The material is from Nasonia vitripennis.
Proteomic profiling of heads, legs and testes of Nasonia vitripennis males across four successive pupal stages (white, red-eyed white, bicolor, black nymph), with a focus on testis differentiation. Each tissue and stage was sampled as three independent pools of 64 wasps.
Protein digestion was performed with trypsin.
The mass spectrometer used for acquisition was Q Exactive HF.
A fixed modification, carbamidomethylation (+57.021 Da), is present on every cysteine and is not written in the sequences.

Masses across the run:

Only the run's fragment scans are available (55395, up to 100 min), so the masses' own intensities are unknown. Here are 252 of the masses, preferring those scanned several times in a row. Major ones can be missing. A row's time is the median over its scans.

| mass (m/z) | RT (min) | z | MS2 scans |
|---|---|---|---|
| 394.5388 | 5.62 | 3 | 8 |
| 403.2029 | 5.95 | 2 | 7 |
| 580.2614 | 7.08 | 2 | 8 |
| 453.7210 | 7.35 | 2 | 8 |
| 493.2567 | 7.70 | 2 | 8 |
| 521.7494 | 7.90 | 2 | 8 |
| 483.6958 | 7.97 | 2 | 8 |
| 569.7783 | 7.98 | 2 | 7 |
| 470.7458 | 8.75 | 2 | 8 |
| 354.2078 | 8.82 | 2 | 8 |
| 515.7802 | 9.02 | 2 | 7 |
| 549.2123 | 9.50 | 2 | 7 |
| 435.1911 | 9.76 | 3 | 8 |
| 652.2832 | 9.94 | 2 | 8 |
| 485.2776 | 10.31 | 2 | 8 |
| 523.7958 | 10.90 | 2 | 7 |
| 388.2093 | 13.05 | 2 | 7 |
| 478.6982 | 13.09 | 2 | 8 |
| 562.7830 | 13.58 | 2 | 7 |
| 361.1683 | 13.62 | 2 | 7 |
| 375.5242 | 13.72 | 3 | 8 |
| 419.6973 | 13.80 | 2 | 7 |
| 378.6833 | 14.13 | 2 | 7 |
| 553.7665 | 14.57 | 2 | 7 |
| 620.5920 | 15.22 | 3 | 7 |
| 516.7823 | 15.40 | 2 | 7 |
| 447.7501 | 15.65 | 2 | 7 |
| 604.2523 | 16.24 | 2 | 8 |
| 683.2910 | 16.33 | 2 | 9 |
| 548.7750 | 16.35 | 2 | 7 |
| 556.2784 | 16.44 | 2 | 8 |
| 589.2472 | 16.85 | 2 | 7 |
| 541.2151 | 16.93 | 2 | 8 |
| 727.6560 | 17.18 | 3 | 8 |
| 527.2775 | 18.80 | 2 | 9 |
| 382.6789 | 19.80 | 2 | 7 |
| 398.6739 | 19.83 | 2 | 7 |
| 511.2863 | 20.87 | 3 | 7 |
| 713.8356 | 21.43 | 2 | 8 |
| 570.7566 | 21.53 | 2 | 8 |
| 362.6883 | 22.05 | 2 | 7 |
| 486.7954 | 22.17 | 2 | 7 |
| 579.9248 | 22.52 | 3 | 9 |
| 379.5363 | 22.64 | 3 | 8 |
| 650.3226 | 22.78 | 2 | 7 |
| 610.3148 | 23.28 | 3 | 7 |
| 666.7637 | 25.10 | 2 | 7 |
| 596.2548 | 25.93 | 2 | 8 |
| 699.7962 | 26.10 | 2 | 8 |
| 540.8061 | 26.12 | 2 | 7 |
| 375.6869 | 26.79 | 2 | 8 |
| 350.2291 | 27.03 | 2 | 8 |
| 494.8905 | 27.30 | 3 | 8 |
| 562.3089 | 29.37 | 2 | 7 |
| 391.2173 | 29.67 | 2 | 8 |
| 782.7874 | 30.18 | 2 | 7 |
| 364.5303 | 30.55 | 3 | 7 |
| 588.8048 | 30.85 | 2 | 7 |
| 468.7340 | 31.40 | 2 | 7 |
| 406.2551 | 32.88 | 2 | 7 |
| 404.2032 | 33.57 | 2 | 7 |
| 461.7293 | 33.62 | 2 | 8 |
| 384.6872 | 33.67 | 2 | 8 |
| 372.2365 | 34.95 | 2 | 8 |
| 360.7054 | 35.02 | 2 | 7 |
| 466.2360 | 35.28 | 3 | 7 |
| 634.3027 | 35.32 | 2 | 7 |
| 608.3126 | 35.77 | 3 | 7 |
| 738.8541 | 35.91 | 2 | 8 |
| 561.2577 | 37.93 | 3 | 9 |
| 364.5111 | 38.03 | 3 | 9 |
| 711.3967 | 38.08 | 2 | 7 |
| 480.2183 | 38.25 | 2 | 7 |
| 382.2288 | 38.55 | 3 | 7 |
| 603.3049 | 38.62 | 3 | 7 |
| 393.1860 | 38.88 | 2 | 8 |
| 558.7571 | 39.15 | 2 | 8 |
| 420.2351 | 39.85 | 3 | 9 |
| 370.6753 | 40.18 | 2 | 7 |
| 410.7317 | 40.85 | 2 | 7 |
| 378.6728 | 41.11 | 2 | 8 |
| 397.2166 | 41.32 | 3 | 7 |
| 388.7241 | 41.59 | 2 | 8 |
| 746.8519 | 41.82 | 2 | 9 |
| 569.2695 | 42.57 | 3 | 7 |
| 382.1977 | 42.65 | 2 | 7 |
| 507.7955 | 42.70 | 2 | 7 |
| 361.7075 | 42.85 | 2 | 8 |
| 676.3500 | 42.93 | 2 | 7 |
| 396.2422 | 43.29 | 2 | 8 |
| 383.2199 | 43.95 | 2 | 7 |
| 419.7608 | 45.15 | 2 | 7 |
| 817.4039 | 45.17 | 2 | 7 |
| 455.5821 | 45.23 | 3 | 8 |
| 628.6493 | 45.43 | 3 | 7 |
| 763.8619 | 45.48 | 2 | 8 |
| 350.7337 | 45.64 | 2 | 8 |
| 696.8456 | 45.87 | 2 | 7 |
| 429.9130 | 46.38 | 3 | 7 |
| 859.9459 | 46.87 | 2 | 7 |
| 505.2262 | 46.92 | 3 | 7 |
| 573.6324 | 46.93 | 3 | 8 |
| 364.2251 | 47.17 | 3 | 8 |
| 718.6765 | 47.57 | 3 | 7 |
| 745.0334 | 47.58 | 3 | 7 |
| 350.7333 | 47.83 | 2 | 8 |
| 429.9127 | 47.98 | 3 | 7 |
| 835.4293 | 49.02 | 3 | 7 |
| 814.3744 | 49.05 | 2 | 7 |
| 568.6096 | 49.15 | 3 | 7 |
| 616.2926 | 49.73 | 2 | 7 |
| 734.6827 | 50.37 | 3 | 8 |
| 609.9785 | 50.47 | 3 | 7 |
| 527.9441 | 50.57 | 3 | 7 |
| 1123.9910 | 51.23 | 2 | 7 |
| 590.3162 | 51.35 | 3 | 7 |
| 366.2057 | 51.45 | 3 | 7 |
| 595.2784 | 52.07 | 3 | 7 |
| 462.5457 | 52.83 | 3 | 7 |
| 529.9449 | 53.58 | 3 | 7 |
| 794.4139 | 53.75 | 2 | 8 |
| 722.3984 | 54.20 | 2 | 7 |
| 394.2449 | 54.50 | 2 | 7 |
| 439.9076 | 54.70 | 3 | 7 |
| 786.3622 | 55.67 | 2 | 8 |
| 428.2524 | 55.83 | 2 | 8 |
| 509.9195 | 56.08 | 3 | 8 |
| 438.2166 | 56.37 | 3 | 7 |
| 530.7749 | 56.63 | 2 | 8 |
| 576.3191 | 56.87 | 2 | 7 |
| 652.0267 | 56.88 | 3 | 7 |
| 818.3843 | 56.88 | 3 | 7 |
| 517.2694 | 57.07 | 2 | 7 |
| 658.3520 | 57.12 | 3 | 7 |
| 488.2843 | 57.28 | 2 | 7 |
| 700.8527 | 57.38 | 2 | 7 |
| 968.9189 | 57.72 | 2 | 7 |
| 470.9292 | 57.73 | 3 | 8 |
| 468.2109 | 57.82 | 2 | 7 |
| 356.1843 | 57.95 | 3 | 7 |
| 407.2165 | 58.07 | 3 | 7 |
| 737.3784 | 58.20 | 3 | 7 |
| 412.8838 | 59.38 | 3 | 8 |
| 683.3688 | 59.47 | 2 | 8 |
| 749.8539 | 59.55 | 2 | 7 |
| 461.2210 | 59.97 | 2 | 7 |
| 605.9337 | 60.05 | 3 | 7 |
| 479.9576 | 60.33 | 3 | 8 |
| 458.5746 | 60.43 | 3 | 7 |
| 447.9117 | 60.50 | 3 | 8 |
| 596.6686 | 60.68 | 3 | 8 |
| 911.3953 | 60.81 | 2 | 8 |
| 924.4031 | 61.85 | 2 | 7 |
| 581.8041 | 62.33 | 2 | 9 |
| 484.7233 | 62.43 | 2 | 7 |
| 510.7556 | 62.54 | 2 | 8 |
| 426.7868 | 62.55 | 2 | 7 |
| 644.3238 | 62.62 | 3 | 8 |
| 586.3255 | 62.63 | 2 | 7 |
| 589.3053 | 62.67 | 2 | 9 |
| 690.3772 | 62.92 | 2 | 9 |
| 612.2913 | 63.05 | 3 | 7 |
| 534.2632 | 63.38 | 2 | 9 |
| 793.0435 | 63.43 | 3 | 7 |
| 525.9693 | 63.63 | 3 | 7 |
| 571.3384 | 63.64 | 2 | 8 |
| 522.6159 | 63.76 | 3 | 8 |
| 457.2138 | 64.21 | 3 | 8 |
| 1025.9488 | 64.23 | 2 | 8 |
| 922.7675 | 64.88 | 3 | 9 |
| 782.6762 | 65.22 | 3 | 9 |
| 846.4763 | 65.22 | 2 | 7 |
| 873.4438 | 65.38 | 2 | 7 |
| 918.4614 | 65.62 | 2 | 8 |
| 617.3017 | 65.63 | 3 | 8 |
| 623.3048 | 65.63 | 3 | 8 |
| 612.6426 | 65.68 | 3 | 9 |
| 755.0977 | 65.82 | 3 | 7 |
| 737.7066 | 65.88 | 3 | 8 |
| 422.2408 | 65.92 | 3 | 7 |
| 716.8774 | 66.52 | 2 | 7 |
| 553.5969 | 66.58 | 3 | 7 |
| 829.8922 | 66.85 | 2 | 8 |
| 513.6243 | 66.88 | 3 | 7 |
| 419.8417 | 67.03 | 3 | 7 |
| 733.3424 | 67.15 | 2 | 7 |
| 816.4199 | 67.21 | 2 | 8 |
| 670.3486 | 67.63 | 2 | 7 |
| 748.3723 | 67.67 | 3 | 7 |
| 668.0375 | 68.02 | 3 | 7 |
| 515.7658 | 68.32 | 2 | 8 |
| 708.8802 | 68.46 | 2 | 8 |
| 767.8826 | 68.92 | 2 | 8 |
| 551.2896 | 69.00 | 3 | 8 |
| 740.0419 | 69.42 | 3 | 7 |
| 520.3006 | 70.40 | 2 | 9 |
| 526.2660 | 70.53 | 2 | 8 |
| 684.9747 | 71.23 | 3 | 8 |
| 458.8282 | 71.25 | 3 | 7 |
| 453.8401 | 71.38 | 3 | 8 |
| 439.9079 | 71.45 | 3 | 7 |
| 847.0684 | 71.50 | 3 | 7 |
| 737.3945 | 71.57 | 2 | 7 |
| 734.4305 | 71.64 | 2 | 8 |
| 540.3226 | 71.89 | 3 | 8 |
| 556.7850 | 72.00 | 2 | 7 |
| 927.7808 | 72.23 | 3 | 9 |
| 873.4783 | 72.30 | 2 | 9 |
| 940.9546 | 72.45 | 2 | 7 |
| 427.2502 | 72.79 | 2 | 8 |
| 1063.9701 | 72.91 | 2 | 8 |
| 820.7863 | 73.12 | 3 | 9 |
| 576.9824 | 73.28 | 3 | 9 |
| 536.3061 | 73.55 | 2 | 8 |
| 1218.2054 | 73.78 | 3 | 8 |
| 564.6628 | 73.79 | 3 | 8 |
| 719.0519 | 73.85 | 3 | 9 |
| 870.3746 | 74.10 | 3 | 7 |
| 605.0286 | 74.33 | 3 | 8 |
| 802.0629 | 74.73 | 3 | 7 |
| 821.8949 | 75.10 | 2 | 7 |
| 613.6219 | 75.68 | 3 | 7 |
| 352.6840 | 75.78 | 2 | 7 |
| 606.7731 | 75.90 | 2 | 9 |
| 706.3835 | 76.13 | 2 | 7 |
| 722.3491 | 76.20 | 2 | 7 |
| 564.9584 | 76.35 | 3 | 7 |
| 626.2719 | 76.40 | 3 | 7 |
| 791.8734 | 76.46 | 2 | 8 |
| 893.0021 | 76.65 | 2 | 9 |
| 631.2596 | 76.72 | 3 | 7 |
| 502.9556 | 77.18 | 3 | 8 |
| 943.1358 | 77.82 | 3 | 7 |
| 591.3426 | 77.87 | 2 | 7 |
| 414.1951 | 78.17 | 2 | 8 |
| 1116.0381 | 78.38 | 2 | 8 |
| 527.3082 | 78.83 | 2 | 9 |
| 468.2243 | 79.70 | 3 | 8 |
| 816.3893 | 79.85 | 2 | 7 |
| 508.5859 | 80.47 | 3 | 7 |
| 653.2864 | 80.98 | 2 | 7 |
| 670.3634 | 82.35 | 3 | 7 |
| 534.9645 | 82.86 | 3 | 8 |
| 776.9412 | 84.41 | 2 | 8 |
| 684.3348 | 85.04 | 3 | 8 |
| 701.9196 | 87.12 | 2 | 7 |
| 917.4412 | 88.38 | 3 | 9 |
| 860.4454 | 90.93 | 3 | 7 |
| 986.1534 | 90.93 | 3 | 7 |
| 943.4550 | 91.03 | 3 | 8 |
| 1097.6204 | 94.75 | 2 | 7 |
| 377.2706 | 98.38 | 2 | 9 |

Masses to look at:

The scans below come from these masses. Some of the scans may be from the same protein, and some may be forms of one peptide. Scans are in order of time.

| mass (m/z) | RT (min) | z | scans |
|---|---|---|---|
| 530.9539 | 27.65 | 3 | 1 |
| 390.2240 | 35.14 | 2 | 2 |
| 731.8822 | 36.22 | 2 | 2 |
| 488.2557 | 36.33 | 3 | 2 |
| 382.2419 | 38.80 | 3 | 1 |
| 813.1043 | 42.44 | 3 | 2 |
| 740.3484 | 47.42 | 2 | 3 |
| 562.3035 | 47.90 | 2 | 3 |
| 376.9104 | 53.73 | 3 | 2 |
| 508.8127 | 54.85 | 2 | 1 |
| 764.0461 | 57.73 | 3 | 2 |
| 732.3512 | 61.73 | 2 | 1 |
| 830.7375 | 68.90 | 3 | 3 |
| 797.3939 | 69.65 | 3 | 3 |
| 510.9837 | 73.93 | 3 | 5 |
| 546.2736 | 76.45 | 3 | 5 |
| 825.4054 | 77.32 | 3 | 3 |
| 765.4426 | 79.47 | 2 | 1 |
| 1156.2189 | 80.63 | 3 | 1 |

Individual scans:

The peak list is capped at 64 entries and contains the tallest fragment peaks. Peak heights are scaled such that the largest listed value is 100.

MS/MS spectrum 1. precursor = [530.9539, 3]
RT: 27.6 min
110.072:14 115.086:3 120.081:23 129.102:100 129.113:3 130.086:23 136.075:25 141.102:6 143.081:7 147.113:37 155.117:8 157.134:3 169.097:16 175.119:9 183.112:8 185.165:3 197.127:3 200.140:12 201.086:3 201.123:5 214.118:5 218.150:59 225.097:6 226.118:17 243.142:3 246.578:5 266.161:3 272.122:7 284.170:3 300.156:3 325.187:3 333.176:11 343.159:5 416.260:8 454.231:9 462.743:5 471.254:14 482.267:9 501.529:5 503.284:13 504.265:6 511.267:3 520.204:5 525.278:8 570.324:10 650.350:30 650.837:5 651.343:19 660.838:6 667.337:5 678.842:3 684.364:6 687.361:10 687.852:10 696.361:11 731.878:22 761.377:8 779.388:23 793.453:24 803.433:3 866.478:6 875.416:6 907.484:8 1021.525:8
Call: KAAAEVNKEFGLDAK
Match probability: 99%
Source protein: fumarate hydratase (A0A7M7TBK3)
Marked peaks: 147.113 y1 +K, 218.150 y2 +A, 333.176 y3 +D, 503.284 y5 +GL, 650.350 y6 +F, 779.388 y7 +E, 907.484 y8 +K, 1021.525 y9 +N, 511.267 y9(2+), 660.838 y12(2+) +AEV, 696.361 y13(2+) +A, 731.878 y14(2+) +A, 200.140 b2 +KA, 471.254 b5 +AAE, 570.324 b6 +V, 684.364 b7 +N, 687.361 b13(2+), 129.102 y1-H2O, 130.086 y1-NH3, 201.123 y2-NH3, 243.142 y5-H2O(2+), 761.377 y7-H2O, 687.852 y13-NH3(2+), 183.112 b2-NH3, 325.187 b4-NH3, 454.231 b5-NH3, 667.337 b7-NH3, 462.743 b9-NH3(2+), 678.842 b13-NH3(2+), 525.278 precursor-NH3(3+), 115.086 internal AA-CO, 143.081 internal AA, 201.086 internal AE, 214.118 internal VN, 272.122 internal AAE, 300.156 internal AEV, 343.159 internal EVN, 120.081 F immonium

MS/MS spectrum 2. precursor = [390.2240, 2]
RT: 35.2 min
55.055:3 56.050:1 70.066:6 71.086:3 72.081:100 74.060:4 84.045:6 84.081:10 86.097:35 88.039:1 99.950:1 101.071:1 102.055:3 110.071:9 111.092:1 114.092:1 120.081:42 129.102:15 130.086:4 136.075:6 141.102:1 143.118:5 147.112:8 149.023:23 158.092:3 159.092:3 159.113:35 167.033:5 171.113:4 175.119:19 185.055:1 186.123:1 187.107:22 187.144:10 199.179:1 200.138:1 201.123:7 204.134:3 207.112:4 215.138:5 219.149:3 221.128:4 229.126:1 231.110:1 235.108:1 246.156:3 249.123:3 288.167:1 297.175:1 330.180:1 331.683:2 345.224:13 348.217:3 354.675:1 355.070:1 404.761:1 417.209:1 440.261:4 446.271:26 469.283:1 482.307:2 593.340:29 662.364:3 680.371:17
Call: VSFTVAR
Match probability: 99%
Source protein: 60S ribosomal protein L3 (A0A7M7HF12)
Marked peaks: 175.119 y1 +R, 246.156 y2 +A, 345.224 y3 +V, 446.271 y4 +T, 593.340 y5 +F, 297.175 y5(2+), 680.371 y6 +S, 187.107 b2 +VS, 158.092 y1-NH3, 229.126 y2-NH3, 288.167 y5-H2O(2+), 662.364 y6-H2O, 331.683 y6-H2O(2+), 417.209 b4-H2O, 159.113 a2, 143.118 internal VA-CO, 171.113 internal VA, 201.123 internal TV, 207.112 internal SF-CO, 221.128 internal FT-CO, 231.110 internal FT-H2O, 235.108 internal SF, 249.123 internal FT, 72.081 V immonium, 74.060 T immonium, 120.081 F immonium

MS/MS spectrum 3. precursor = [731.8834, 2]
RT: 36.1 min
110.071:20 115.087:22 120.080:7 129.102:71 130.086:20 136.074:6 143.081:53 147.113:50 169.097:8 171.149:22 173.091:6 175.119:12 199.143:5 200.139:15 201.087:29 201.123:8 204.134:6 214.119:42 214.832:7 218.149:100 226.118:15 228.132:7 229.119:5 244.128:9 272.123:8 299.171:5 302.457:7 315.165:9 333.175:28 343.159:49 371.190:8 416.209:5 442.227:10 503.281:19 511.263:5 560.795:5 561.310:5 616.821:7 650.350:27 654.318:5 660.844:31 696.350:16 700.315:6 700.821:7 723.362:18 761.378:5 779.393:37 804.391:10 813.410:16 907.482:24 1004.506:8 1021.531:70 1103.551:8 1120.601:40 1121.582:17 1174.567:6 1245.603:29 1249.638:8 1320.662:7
Against scan 1, this peptide measures about 128.09 Da lighter. The peaks in common include scan 1's y5, y6, y7, y8, y9, y9(2+), y12(2+) and y13(2+). Moved by the same mass: scan 1's b5 to 343.159 (b4 here), b6 to 442.227 (b5 here).
Call: AAAEVNKEFGLDAK
Match probability: 99%
Source protein: fumarate hydratase (A0A7M7TBK3)
Marked peaks: 147.113 y1 +K, 218.149 y2 +A, 333.175 y3 +D, 503.281 y5 +GL, 650.350 y6 +F, 779.393 y7 +E, 907.482 y8 +K, 1021.531 y9 +N, 511.263 y9(2+), 1120.601 y10 +V, 560.795 y10(2+), 1249.638 y11 +E, 1320.662 y12 +A, 660.844 y12(2+), 696.350 y13(2+) +A, 143.081 b2 +AA, 214.119 b3 +A, 343.159 b4 +E, 442.227 b5 +V, 813.410 b8 +NKE, 1245.603 b12, 129.102 y1-H2O, 130.086 y1-NH3, 200.139 y2-H2O, 201.123 y2-NH3, 315.165 y3-H2O, 761.378 y7-H2O, 1004.506 y9-NH3, 1103.551 y10-NH3, 616.821 y11-NH3(2+), 115.087 a2, 723.362 precursor-NH3(2+), 173.091 internal AE-CO, 201.087 internal AE, 229.119 internal EV, 272.123 internal AAE, 371.190 internal AAEV, 120.080 F immonium

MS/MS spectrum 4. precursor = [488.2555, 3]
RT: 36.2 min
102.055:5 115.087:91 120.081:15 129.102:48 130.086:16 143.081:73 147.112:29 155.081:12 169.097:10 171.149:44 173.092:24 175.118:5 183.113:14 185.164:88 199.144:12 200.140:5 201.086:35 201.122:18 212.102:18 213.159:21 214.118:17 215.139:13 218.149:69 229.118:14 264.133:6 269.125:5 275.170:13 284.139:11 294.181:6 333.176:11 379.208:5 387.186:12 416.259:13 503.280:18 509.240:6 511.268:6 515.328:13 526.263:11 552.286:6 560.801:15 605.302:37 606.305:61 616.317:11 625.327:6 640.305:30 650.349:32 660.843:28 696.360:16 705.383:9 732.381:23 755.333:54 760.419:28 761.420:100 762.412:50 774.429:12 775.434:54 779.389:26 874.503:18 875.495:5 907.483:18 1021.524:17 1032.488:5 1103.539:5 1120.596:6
Same neutral mass as scan 3, at another charge and at about the same time. Shared peaks include that scan's y7, y8, y9, y9(2+), y10, y10(2+), y12(2+) and y13(2+).
Call: AAAEVNKEFGLDAK
Match probability: 99%
Source protein: fumarate hydratase (A0A7M7TBK3)
Marked peaks: 147.112 y1 +K, 218.149 y2 +A, 333.176 y3 +D, 503.280 y5 +GL, 650.349 y6 +F, 779.389 y7 +E, 907.483 y8 +K, 1021.524 y9 +N, 511.268 y9(2+), 1120.596 y10 +V, 560.801 y10(2+), 625.327 y11(2+) +E, 660.843 y12(2+) +A, 696.360 y13(2+) +A, 143.081 b2 +AA, 214.118 b3 +A, 129.102 y1-H2O, 130.086 y1-NH3, 200.140 y2-H2O, 201.122 y2-NH3, 552.286 y10-NH3(2+), 616.317 y11-H2O(2+), 115.087 a2, 102.055 E immonium, 120.081 F immonium

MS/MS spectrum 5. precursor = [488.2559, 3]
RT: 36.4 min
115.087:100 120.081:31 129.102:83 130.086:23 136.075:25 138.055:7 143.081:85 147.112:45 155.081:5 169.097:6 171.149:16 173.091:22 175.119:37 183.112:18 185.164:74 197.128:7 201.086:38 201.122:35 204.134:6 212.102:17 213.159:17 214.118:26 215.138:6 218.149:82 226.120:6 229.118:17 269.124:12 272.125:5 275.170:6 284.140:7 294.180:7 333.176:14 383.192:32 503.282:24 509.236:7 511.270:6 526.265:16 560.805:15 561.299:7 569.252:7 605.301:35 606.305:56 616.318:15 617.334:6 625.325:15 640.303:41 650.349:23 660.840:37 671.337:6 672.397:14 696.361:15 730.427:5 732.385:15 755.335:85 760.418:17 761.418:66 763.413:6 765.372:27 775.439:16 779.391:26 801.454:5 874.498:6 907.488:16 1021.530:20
Same precursor as scan 4 and at about the same time. Recurring here: that scan's y7, y8, y9, y9(2+), y10(2+), y11(2+), y12(2+) and y13(2+).
Call: AAAEVNKEFGLDAK
Match probability: 99%
Source protein: fumarate hydratase (A0A7M7TBK3)
Marked peaks: 147.112 y1 +K, 218.149 y2 +A, 333.176 y3 +D, 503.282 y5 +GL, 650.349 y6 +F, 779.391 y7 +E, 907.488 y8 +K, 1021.530 y9 +N, 511.270 y9(2+), 560.805 y10(2+) +V, 625.325 y11(2+) +E, 660.840 y12(2+) +A, 696.361 y13(2+) +A, 143.081 b2 +AA, 214.118 b3 +A, 129.102 y1-H2O, 130.086 y1-NH3, 201.122 y2-NH3, 616.318 y11-H2O(2+), 115.087 a2, 173.091 internal AE-CO, 201.086 internal AE, 229.118 internal EV, 272.125 internal AAE, 120.081 F immonium

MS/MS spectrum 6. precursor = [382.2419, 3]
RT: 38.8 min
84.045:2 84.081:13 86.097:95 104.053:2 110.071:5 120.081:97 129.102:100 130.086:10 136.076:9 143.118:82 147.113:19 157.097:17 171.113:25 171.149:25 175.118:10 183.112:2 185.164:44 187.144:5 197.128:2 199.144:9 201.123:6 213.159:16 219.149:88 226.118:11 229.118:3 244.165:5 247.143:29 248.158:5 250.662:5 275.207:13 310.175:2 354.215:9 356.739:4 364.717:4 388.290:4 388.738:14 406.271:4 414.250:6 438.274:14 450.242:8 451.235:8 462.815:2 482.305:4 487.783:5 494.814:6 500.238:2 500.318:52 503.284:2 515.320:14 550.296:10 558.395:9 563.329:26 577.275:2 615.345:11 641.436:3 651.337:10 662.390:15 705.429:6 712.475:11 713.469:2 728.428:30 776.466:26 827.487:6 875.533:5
Call: GVIVAM(ox)GILKK
Match probability: 99%
Source protein: fumarate hydratase (A0A7M7TBK3)
Marked peaks: 147.113 y1 +K, 275.207 y2 +K, 388.290 y3 +L, 558.395 y5 +GI, 705.429 y6 +M(ox), 776.466 y7 +A, 388.738 y7(2+), 875.533 y8 +V, 438.274 y8(2+), 494.814 y9(2+) +I, 157.097 b2 +GV, 130.086 y1-NH3, 641.436 y6-CH4SO, 356.739 y7-CH4SO(2+), 406.271 y8-CH4SO(2+), 462.815 y9-CH4SO(2+), 129.102 a2, 84.081 K-NH3 immonium, 86.097 L/I immonium, 104.053 M immonium

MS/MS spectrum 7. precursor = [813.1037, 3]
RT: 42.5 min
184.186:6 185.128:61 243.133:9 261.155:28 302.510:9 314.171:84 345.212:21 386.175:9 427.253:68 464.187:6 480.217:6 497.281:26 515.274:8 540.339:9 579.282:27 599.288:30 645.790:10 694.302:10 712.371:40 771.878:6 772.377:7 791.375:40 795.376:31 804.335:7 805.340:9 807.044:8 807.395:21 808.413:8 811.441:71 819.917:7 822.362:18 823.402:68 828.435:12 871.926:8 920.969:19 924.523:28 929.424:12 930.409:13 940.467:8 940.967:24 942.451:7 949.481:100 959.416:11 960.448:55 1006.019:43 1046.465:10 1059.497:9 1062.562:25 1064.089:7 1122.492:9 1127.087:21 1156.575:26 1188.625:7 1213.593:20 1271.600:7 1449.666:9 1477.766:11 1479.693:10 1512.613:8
Call: AIELLGGQLGSKNPVHPNDHVNK
Match probability: 99%
Source protein: fumarate hydratase (A0A7M7TBK3)
Marked peaks: 261.155 y2 +NK, 497.281 y4 +HV, 823.402 y7 +PND, 960.448 y8 +H, 1156.575 y10 +PV, 771.878 y14(2+), 828.435 y15(2+) +L, 920.969 y17(2+) +GQ, 949.481 y18(2+) +G, 1006.019 y19(2+) +L, 1062.562 y20(2+) +L, 1127.087 y21(2+) +E, 185.128 b2 +AI, 314.171 b3 +E, 427.253 b4 +L, 540.339 b5 +L, 942.451 y8-H2O, 819.917 y15-NH3(2+), 940.467 y18-H2O(2+), 940.967 y18-NH3(2+), 243.133 internal IE, 464.187 internal HPND, 772.377 y14(2+)+i
Likely also present: RNDNVLVLCETYHQDM(ox)SPTK, charge 3, m/z 812.71; its peaks: 345.212 y3, 386.175 b3, 579.282 y5, 599.288 b5, 694.302 y6, 712.371 b6, 811.441 b7, 822.362 y7, 924.523 b8, 959.416 y8, 1213.593 b10

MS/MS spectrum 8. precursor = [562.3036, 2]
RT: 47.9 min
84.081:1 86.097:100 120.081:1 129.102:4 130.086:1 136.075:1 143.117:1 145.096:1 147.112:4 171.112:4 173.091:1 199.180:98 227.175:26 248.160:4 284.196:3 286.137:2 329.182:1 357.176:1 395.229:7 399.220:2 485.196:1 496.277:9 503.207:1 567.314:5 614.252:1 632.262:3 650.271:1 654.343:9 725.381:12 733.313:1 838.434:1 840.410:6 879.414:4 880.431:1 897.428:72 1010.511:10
Call: LLGDASATFTK
Match probability: 99%
Source protein: fumarate hydratase (A0A7M7TBK3)
Marked peaks: 147.112 y1 +K, 248.160 y2 +T, 395.229 y3 +F, 496.277 y4 +T, 567.314 y5 +A, 654.343 y6 +S, 725.381 y7 +A, 840.410 y8 +D, 897.428 y9 +G, 1010.511 y10 +L, 227.175 b2 +LL, 284.196 b3 +G, 399.220 b4 +D, 129.102 y1-H2O, 130.086 y1-NH3, 879.414 y9-H2O, 199.180 a2, 143.117 internal LG-CO, 145.096 internal AT-CO, 171.112 internal LG, 173.091 internal AT, 286.137 internal LGD, 357.176 internal LGDA, 84.081 K-NH3 immonium, 86.097 L/I immonium, 120.081 F immonium

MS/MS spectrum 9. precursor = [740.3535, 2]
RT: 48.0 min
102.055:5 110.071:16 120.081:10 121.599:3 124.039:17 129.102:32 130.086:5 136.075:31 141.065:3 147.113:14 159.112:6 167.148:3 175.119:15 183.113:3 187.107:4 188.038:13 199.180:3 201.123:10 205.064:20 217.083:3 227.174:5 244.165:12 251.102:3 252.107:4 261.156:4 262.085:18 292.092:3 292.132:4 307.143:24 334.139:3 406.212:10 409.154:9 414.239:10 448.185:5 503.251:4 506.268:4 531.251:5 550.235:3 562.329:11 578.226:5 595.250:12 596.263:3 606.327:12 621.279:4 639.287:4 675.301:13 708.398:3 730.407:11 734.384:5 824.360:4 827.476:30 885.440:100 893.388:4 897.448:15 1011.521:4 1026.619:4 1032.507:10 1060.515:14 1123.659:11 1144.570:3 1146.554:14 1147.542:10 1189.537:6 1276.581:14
Call: SVM(ox)NFPIGDQAER
Match probability: 90%
Source protein: fumarate hydratase (A0A7M7TBK3)
Marked peaks: 175.119 y1 +R, 503.251 y4 +QAE, 675.301 y6 +GD, 885.440 y8 +PI, 1032.507 y9 +F, 1146.554 y10 +N, 187.107 b2 +SV, 334.139 b3 +M(ox), 448.185 b4 +N, 595.250 b5 +F, 531.251 b5-CH4SO, 578.226 b5-NH3, 159.112 a2, 409.154 internal M(ox)NF, 102.055 E immonium, 120.081 F immonium
Likely also present: GM(ox)SEYYQSLVCK, charge 2, m/z 740.82; its peaks: 147.113 y1, 205.064 b2, 307.143 y2, 406.212 y3, 606.327 y5, 734.384 y6, 897.448 y7, 1060.515 y8, 1276.581 y10

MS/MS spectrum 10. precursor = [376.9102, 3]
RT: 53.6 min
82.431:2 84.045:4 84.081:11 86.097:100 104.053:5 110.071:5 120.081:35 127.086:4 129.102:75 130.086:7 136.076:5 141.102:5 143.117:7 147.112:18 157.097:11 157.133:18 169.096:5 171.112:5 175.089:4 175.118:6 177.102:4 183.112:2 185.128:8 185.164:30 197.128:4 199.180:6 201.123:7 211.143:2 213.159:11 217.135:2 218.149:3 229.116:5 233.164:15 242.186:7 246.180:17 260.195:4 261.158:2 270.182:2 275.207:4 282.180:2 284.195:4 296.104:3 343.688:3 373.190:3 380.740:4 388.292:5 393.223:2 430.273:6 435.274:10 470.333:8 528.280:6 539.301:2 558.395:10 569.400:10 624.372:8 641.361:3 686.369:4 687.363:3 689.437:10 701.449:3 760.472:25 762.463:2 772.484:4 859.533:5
Against scan 6, the neutral mass is about 16.00 Da lighter. Shared peaks include that scan's b2, y1, y2, y3 and y5. Shifted by that mass, divided by the ion's charge: that scan's y6 to 689.437, y7 to 760.472, y7(2+) to 380.740, y8 to 859.533, y8(2+) to 430.273.
Call: GVIVAMGILKK
Match probability: 99%
Source protein: fumarate hydratase (A0A7M7TBK3)
Marked peaks: 147.112 y1 +K, 275.207 y2 +K, 388.292 y3 +L, 558.395 y5 +GI, 689.437 y6 +M, 760.472 y7 +A, 380.740 y7(2+), 859.533 y8 +V, 430.273 y8(2+), 157.097 b2 +GV, 270.182 b3 +I, 130.086 y1-NH3, 129.102 a2, 242.186 a3, 143.117 internal VA-CO, 171.112 internal VA, 185.164 internal VI-CO, 213.159 internal VI, 284.195 internal IVA, 373.190 internal AMGI, 84.081 K-NH3 immonium, 86.097 L/I immonium, 104.053 M immonium

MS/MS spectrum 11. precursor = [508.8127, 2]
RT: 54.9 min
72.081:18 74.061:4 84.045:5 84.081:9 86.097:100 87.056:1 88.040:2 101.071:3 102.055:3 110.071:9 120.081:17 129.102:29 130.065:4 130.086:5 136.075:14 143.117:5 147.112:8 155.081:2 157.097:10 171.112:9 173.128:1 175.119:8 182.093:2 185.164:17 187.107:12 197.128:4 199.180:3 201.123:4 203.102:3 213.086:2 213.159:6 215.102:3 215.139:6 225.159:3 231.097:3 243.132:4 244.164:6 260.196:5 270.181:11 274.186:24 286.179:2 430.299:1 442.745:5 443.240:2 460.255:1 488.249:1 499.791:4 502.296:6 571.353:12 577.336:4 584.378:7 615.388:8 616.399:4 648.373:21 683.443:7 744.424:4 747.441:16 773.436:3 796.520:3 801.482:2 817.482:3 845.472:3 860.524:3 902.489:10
Compared with scan 6, the neutral mass is about 128.09 Da lighter. Shared peaks include scan 6's b2 and y1. Shifted by that mass: scan 6's y3 to 260.196 (y2 here), y5 to 430.299 (y4 here), y6 to 577.336 (y5 here), y7 to 648.373 (y6 here), y8 to 747.441 (y7 here).
Call: GVIVAM(ox)GILK
Match probability: 99%
Source protein: fumarate hydratase (A0A7M7TBK3)
Marked peaks: 147.112 y1 +K, 260.196 y2 +L, 430.299 y4 +GI, 577.336 y5 +M(ox), 648.373 y6 +A, 747.441 y7 +V, 860.524 y8 +I, 157.097 b2 +GV, 270.181 b3 +I, 130.086 y1-NH3, 584.378 y6-CH4SO, 683.443 y7-CH4SO, 129.102 a2, 185.164 internal VI-CO, 213.159 internal VI, 72.081 V immonium, 84.081 K-NH3 immonium, 86.097 L/I immonium
Likely also present: IGTELIDVR, charge 2, m/z 508.29; its peaks: 171.112 b2, 175.119 y1, 274.186 y2, 502.296 y4, 744.424 y6, 845.472 y7, 902.489 y8

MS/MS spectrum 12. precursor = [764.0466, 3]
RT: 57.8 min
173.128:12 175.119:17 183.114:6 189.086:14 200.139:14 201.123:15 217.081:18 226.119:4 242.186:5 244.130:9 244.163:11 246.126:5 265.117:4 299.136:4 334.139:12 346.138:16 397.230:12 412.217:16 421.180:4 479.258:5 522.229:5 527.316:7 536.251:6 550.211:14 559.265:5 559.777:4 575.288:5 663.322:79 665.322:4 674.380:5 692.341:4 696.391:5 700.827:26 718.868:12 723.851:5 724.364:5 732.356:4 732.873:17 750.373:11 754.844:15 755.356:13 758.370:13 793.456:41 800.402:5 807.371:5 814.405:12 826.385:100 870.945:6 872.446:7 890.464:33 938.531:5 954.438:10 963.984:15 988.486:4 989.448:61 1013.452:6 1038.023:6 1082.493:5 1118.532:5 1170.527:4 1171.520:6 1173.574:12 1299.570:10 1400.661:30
Call: DTFGELKVPADKYYGAQTMR
Match probability: 99%
Source protein: fumarate hydratase (A0A7M7TBK3)
Marked peaks: 175.119 y1 +R, 663.322 y6, 826.385 y7 +Y, 989.448 y8 +Y, 1400.661 y12, 700.827 y12(2+), 750.373 y13(2+) +V, 870.945 y15(2+) +LK, 963.984 y17(2+) +GE, 217.081 b2 +DT, 421.180 b4 +FG, 550.211 b5 +E, 890.464 b8 +LKV, 1173.574 b11 +PAD, 732.873 b13(2+) +KY, 814.405 b14(2+) +Y, 346.138 b3-H2O, 872.446 b8-H2O, 724.364 b13-NH3(2+), 189.086 a2, 758.370 precursor-NH3(3+), 242.186 internal LK, 244.130 internal DK, 334.139 internal FGE, 412.217 internal PADK

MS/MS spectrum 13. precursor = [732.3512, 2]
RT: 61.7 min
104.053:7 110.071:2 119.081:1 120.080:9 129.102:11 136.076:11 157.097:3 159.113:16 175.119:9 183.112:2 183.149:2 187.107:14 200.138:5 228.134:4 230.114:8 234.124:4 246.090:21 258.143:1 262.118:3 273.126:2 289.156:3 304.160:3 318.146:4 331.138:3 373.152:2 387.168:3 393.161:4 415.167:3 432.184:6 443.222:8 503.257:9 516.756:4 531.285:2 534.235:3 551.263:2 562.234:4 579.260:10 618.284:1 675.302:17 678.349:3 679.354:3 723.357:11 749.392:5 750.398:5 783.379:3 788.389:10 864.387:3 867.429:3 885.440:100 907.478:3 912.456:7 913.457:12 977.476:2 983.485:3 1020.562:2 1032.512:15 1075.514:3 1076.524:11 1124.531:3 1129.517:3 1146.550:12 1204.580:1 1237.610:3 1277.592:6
Against scan 9, the neutral mass is about 16.00 Da lighter. Recurring here: that scan's b2, y1, y4, y6, y8, y9 and y10. Moved by the same mass: scan 9's b4 to 432.184, b5 to 579.260.
Call: SVMNFPIGDQAER
Match probability: 99%
Source protein: fumarate hydratase (A0A7M7TBK3)
Marked peaks: 175.119 y1 +R, 304.160 y2 +E, 503.257 y4 +QA, 618.284 y5 +D, 675.302 y6 +G, 788.389 y7 +I, 885.440 y8 +P, 443.222 y8(2+), 1032.512 y9 +F, 516.756 y9(2+), 1146.550 y10 +N, 1277.592 y11 +M, 187.107 b2 +SV, 318.146 b3 +M, 432.184 b4 +N, 579.260 b5 +F, 867.429 y8-H2O, 1129.517 y10-NH3, 415.167 b4-NH3, 562.234 b5-NH3, 159.113 a2, 551.263 a5, 234.124 internal NF-CO, 246.090 internal MN, 262.118 internal NF, 393.161 internal MNF, 104.053 M immonium, 120.080 F immonium
Likely also present: GVTQYYAFVQER, charge 2, m/z 730.86; its peaks: 157.097 b2, 258.143 b3, 531.285 y4, 749.392 y6, 912.456 y7, 1075.514 y8

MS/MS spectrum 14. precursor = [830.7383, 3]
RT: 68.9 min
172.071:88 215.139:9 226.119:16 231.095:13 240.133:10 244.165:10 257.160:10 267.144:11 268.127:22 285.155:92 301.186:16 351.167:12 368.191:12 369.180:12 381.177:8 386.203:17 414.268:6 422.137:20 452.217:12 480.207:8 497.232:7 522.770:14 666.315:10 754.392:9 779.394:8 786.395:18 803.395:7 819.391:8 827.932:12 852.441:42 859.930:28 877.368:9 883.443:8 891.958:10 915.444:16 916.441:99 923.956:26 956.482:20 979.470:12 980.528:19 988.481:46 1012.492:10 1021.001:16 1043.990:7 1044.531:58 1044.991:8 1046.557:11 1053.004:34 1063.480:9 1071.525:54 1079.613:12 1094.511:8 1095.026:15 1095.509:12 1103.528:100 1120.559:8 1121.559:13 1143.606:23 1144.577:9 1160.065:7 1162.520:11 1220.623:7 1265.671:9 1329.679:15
Call: NGLTEEQFNQWVKPEEM(ox)LGPK
Match probability: 99%
Source protein: fumarate hydratase (A0A7M7TBK3)
Marked peaks: 244.165 y2 +PK, 301.186 y3 +G, 414.268 y4 +L, 819.391 y7 +EEM(ox), 916.441 y8 +P, 1044.531 y9 +K, 522.770 y9(2+), 1143.606 y10 +V, 1329.679 y11 +W, 786.395 y13(2+) +NQ, 859.930 y14(2+) +F, 923.956 y15(2+) +Q, 988.481 y16(2+) +E, 1053.004 y17(2+) +E, 1103.528 y18(2+) +T, 1160.065 y19(2+) +L, 172.071 b2 +NG, 285.155 b3 +L, 386.203 b4 +T, 1095.509 b18(2+), 852.441 y8-CH4SO, 1079.613 y10-CH4SO, 754.392 y13-CH4SO(2+), 827.932 y14-CH4SO(2+), 891.958 y15-CH4SO(2+), 915.444 y15-NH3(2+), 956.482 y16-CH4SO(2+), 979.470 y16-H2O(2+), 1021.001 y17-CH4SO(2+), 1043.990 y17-H2O(2+), 1071.525 y18-CH4SO(2+), 1094.511 y18-H2O(2+), 267.144 b3-H2O, 268.127 b3-NH3, 368.191 b4-H2O, 369.180 b4-NH3, 497.232 b5-H2O, 257.160 a3, 215.139 internal LT, 231.095 internal TE
Likely also present: EYM(ox)VNNLIDVASM(ox)K, charge 2, m/z 829.89; its peaks: 381.177 y3, 452.217 y4, 666.315 y6, 779.394 y7, 1120.559 y10

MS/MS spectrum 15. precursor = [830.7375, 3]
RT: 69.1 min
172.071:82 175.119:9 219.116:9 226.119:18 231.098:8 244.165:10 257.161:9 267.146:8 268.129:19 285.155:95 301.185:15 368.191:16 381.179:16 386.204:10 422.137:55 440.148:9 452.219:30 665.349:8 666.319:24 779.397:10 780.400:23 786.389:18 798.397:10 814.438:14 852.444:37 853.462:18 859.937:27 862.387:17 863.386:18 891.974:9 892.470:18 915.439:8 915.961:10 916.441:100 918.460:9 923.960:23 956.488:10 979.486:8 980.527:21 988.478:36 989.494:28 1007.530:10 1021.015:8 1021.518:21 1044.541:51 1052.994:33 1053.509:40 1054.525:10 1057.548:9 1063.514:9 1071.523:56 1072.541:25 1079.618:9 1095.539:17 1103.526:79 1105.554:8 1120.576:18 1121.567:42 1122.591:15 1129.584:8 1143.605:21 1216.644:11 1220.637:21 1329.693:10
The same precursor as scan 14 and at about the same time. Shared peaks include that scan's y10, y11, y13(2+), y14(2+), y15(2+), y16(2+), y17(2+) and y18(2+).
Call: NGLTEEQFNQWVKPEEM(ox)LGPK
Match probability: 99%
Source protein: fumarate hydratase (A0A7M7TBK3)
Marked peaks: 244.165 y2 +PK, 301.185 y3 +G, 916.441 y8, 1044.541 y9 +K, 1143.605 y10 +V, 1329.693 y11 +W, 665.349 y11(2+), 786.389 y13(2+) +NQ, 859.937 y14(2+) +F, 923.960 y15(2+) +Q, 988.478 y16(2+) +E, 1052.994 y17(2+) +E, 1103.526 y18(2+) +T, 172.071 b2 +NG, 285.155 b3 +L, 386.204 b4 +T, 852.444 y8-CH4SO, 915.439 y15-NH3(2+), 979.486 y16-H2O(2+), 1071.523 y18-CH4SO(2+), 267.146 b3-H2O, 268.129 b3-NH3, 368.191 b4-H2O, 257.161 a3, 231.098 internal TE
Likely also present: EYM(ox)VNNLIDVASM(ox)K, charge 2, m/z 829.89; its peaks: 381.179 y3, 440.148 b3, 452.219 y4, 779.397 y7

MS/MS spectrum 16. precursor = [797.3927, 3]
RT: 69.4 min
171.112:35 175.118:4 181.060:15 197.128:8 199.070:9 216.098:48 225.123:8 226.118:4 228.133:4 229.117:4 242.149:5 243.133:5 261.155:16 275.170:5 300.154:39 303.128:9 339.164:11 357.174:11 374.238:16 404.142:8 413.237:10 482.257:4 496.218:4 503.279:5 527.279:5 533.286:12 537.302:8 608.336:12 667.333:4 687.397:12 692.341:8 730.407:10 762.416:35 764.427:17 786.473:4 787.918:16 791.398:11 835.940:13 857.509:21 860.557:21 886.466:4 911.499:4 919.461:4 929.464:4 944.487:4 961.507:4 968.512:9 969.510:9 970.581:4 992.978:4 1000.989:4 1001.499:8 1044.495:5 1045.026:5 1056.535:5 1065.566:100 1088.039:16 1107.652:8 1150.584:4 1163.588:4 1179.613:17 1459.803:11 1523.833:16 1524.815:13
Call: SQSSNDTFPTAM(ox)HIAVALEINK
Match probability: 99%
Source protein: fumarate hydratase (A0A7M7TBK3)
Marked peaks: 261.155 y2 +NK, 374.238 y3 +I, 503.279 y4 +E, 687.397 y6 +AL, 786.473 y7 +V, 857.509 y8 +A, 970.581 y9 +I, 1107.652 y10 +H, 1523.833 y14, 762.416 y14(2+), 835.940 y15(2+) +F, 886.466 y16(2+) +T, 1088.039 y20(2+), 216.098 b2 +SQ, 303.128 b3 +S, 199.070 b2-NH3, 791.398 precursor-H2O(3+), 242.149 internal AVA, 339.164 internal EIN-H2O, 357.174 internal EIN, 404.142 internal SSND
Likely also present: AVELNPGFGVAYVQK, charge 2, m/z 796.43; its peaks: 171.112 b2, 275.170 y2, 300.154 b3, 413.237 b4, 527.279 b5, 537.302 y4, 608.336 y5, 764.427 y7, 911.499 y8, 968.512 y9, 1065.566 y10, 1179.613 y11

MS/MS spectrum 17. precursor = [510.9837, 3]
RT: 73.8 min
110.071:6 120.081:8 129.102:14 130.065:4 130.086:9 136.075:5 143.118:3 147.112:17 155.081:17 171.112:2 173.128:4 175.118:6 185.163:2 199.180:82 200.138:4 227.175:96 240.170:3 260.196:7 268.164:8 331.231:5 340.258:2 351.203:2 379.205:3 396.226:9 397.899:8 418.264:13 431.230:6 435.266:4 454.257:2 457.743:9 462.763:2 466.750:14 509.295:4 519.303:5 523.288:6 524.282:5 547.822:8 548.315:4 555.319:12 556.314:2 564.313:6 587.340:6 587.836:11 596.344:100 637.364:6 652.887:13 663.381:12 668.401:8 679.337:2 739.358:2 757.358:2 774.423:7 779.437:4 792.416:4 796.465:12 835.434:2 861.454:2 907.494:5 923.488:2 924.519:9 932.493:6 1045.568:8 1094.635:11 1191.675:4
Call: ILIPGLQQLHSALK
Match probability: 99%
Source protein: fumarate hydratase (A0A7M7TBK3)
Marked peaks: 147.112 y1 +K, 260.196 y2 +L, 331.231 y3 +A, 418.264 y4 +S, 555.319 y5 +H, 668.401 y6 +L, 796.465 y7 +Q, 924.519 y8 +Q, 462.763 y8(2+), 519.303 y9(2+) +L, 1094.635 y10 +G, 547.822 y10(2+), 1191.675 y11 +P, 596.344 y11(2+), 397.899 y11(3+), 652.887 y12(2+) +I, 227.175 b2 +IL, 340.258 b3 +I, 129.102 y1-H2O, 130.086 y1-NH3, 779.437 y7-NH3, 907.494 y8-NH3, 454.257 y8-NH3(2+), 587.340 y11-H2O(2+), 587.836 y11-NH3(2+), 199.180 a2, 143.118 internal GL-CO, 155.081 internal PG, 171.112 internal GL, 268.164 internal IPG, 379.205 internal QLH, 524.282 internal PGLQQ, 637.364 internal PGLQQL, 110.071 H immonium

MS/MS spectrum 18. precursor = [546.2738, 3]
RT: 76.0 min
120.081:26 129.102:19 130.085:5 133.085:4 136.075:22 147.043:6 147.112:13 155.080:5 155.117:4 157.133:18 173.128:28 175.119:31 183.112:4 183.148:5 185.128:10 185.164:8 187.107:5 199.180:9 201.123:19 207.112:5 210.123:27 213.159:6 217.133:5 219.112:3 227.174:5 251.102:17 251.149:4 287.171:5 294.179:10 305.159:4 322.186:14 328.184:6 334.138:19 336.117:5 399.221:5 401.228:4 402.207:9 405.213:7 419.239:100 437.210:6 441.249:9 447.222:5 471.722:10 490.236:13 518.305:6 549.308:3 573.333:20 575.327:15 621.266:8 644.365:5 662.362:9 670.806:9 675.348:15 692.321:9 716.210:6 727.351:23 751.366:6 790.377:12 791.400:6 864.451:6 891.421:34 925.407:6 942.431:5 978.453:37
Call: no peptide assigned
Some peaks fit a peptide that may have been co-isolated: LSTDSFFFK, charge 2, m/z 546.27; its peaks: 147.112 y1, 201.123 b2, 294.179 y2, 441.249 y3, 675.348 y5, 790.377 y6, 891.421 y7, 978.453 y8

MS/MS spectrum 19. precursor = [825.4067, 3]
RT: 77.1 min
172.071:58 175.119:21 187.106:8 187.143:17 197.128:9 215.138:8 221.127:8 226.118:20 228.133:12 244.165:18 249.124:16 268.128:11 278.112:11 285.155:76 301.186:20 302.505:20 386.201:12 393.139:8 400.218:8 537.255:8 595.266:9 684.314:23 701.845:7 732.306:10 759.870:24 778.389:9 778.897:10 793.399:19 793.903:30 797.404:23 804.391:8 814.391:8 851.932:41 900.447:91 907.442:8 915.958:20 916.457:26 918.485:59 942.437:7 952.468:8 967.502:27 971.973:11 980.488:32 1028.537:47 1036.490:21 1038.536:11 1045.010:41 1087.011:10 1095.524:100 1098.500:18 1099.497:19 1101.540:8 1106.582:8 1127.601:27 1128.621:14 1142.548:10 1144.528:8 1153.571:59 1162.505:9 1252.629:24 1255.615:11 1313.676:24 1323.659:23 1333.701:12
Against scan 15, the neutral mass is about 15.99 Da lighter. The peaks in common include that scan's b2, b3, b4, y2 and y3. Shifted by that mass, divided by the ion's charge: that scan's y8 to 900.447, y9 to 1028.537, y10 to 1127.601, y11 to 1313.676, y13(2+) to 778.389.
Call: NGLTEEQFNQWVKPEEMLGPK
Match probability: 99%
Source protein: fumarate hydratase (A0A7M7TBK3)
Marked peaks: 244.165 y2 +PK, 301.186 y3 +G, 900.447 y8, 1028.537 y9 +K, 1127.601 y10 +V, 1313.676 y11 +W, 778.389 y13(2+) +NQ, 851.932 y14(2+) +F, 915.958 y15(2+) +Q, 980.488 y16(2+) +E, 1045.010 y17(2+) +E, 1095.524 y18(2+) +T, 172.071 b2 +NG, 285.155 b3 +L, 386.201 b4 +T, 907.442 y15-NH3(2+), 971.973 y16-NH3(2+), 1036.490 y17-NH3(2+), 1087.011 y18-NH3(2+), 268.128 b3-NH3, 187.143 internal LT-CO, 197.128 internal LT-H2O, 215.138 internal LT, 778.897 y13(2+)+i, 916.457 y15(2+)+i
Likely also present: M(ox)PMEQVPILEFDGK, charge 2, m/z 825.40; its peaks: 595.266 y5, 732.306 b6, 918.485 y8, 942.437 b8

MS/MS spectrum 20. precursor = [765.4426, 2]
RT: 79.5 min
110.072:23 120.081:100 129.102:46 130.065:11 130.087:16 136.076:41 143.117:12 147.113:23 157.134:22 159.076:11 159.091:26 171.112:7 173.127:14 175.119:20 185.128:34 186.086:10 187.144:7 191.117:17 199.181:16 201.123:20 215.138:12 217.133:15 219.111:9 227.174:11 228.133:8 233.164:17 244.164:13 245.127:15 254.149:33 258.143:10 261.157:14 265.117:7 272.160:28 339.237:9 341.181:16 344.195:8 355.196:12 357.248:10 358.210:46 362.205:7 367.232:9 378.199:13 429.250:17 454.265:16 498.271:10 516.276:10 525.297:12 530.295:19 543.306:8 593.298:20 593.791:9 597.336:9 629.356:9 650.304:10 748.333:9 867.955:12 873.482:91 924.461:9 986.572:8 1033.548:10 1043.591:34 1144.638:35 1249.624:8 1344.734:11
Call: IASLTGLPFVTAPNK via the M+1 peak
Match probability: 99%
Source protein: fumarate hydratase (A0A7M7TBK3)
Marked peaks: 147.113 y1 +K, 261.157 y2 +N, 358.210 y3 +P, 429.250 y4 +A, 530.295 y5 +T, 629.356 y6 +V, 873.482 y8 +PF, 986.572 y9 +L, 1043.591 y10 +G, 1144.638 y11 +T, 1344.734 y13 +SL, 185.128 b2 +IA, 272.160 b3 +S, 543.306 b6 +LTG, 129.102 y1-H2O, 130.087 y1-NH3, 341.181 y3-NH3, 254.149 b3-H2O, 367.232 b4-H2O, 525.297 b6-H2O, 157.134 a2, 244.164 a3, 143.117 internal GL-CO, 159.076 internal AS, 171.112 internal GL, 173.127 internal SL-CO, 187.144 internal LT-CO, 201.123 internal SL, 215.138 internal LT, 217.133 internal PF-CO, 245.127 internal PF, 344.195 internal PFV, 120.081 F immonium

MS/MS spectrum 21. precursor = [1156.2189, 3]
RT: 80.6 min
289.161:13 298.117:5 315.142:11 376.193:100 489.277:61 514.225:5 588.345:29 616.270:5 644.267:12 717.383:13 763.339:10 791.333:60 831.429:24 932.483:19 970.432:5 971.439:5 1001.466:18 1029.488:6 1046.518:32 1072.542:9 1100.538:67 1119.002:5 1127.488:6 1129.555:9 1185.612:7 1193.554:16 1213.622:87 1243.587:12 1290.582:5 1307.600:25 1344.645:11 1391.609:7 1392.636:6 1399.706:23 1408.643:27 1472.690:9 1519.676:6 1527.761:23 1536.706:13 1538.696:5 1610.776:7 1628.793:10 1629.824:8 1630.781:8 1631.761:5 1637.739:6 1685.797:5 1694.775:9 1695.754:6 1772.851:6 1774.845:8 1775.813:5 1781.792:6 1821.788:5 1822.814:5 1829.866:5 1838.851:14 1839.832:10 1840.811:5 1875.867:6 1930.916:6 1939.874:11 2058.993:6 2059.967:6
Call: LYDDHFPLVIWQTGSGTQTNM(ox)NTNEVISNR
Match probability: 99%
Source protein: fumarate hydratase (A0A7M7TBK3)
Marked peaks: 289.161 y2 +NR, 376.193 y3 +S, 489.277 y4 +I, 588.345 y5 +V, 717.383 y6 +E, 831.429 y7 +N, 932.483 y8 +T, 1046.518 y9 +N, 1193.554 y10 +M(ox), 1307.600 y11 +N, 1408.643 y12 +T, 1536.706 y13 +Q, 1637.739 y14 +T, 1694.775 y15 +G, 1781.792 y16 +S, 1838.851 y17 +G, 1939.874 y18 +T, 970.432 y18(2+), 644.267 b5, 791.333 b6 +F, 1001.466 b8 +PL, 1100.538 b9 +V, 1213.622 b10 +I, 1399.706 b11 +W, 1527.761 b12 +Q, 1628.793 b13 +T, 1772.851 b15 +GS, 1829.866 b16 +G, 1930.916 b17 +T, 2058.993 b18 +Q, 1029.488 y9-NH3, 1129.555 y10-CH4SO, 1290.582 y11-NH3, 1344.645 y12-CH4SO, 1391.609 y12-NH3, 1519.676 y13-NH3, 1630.781 y15-CH4SO, 1821.788 y17-NH3, 1875.867 y18-CH4SO, 1119.002 y20-NH3(2+), 1610.776 b13-H2O, 616.270 a5, 763.339 a6, 1072.542 a9, 315.142 internal WQ

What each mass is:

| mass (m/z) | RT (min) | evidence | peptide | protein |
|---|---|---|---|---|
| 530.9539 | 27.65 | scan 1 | KAAAEVNKEFGLDAK | fumarate hydratase (A0A7M7TBK3) |
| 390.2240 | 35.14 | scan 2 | VSFTVAR | 60S ribosomal protein L3 (A0A7M7HF12) |
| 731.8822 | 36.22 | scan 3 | AAAEVNKEFGLDAK | fumarate hydratase (A0A7M7TBK3) |
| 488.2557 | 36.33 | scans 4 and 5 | AAAEVNKEFGLDAK | fumarate hydratase (A0A7M7TBK3) |
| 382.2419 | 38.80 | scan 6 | GVIVAM(ox)GILKK | fumarate hydratase (A0A7M7TBK3) |
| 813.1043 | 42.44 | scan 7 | AIELLGGQLGSKNPVHPNDHVNK | fumarate hydratase (A0A7M7TBK3) |
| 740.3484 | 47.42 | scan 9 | SVM(ox)NFPIGDQAER | fumarate hydratase (A0A7M7TBK3) |
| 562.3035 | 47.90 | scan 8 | LLGDASATFTK | fumarate hydratase (A0A7M7TBK3) |
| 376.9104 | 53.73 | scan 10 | GVIVAMGILKK | fumarate hydratase (A0A7M7TBK3) |
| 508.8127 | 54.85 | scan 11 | GVIVAM(ox)GILK | fumarate hydratase (A0A7M7TBK3) |
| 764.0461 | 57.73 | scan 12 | DTFGELKVPADKYYGAQTMR | fumarate hydratase (A0A7M7TBK3) |
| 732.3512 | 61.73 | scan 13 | SVMNFPIGDQAER | fumarate hydratase (A0A7M7TBK3) |
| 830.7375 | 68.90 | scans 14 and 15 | NGLTEEQFNQWVKPEEM(ox)LGPK | fumarate hydratase (A0A7M7TBK3) |
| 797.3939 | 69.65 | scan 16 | SQSSNDTFPTAM(ox)HIAVALEINK | fumarate hydratase (A0A7M7TBK3) |
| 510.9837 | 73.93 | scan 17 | ILIPGLQQLHSALK | fumarate hydratase (A0A7M7TBK3) |
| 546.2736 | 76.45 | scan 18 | not assigned | - |
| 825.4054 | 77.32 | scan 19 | NGLTEEQFNQWVKPEEMLGPK | fumarate hydratase (A0A7M7TBK3) |
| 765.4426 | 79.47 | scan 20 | IASLTGLPFVTAPNK via the M+1 peak | fumarate hydratase (A0A7M7TBK3) |
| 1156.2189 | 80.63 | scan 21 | LYDDHFPLVIWQTGSGTQTNM(ox)NTNEVISNR | fumarate hydratase (A0A7M7TBK3) |

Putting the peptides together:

- Scans 1, 3, 4, 5, 6, 7, 8, 9, 10, 11, 12, 13, 14, 15, 16, 17, 19, 20 and 21: 13 peptides of fumarate hydratase (A0A7M7TBK3). These scans cover residues 52-84, 88-112, 129-217, 295-309, 420-430 and 487-507 of its 507 residues.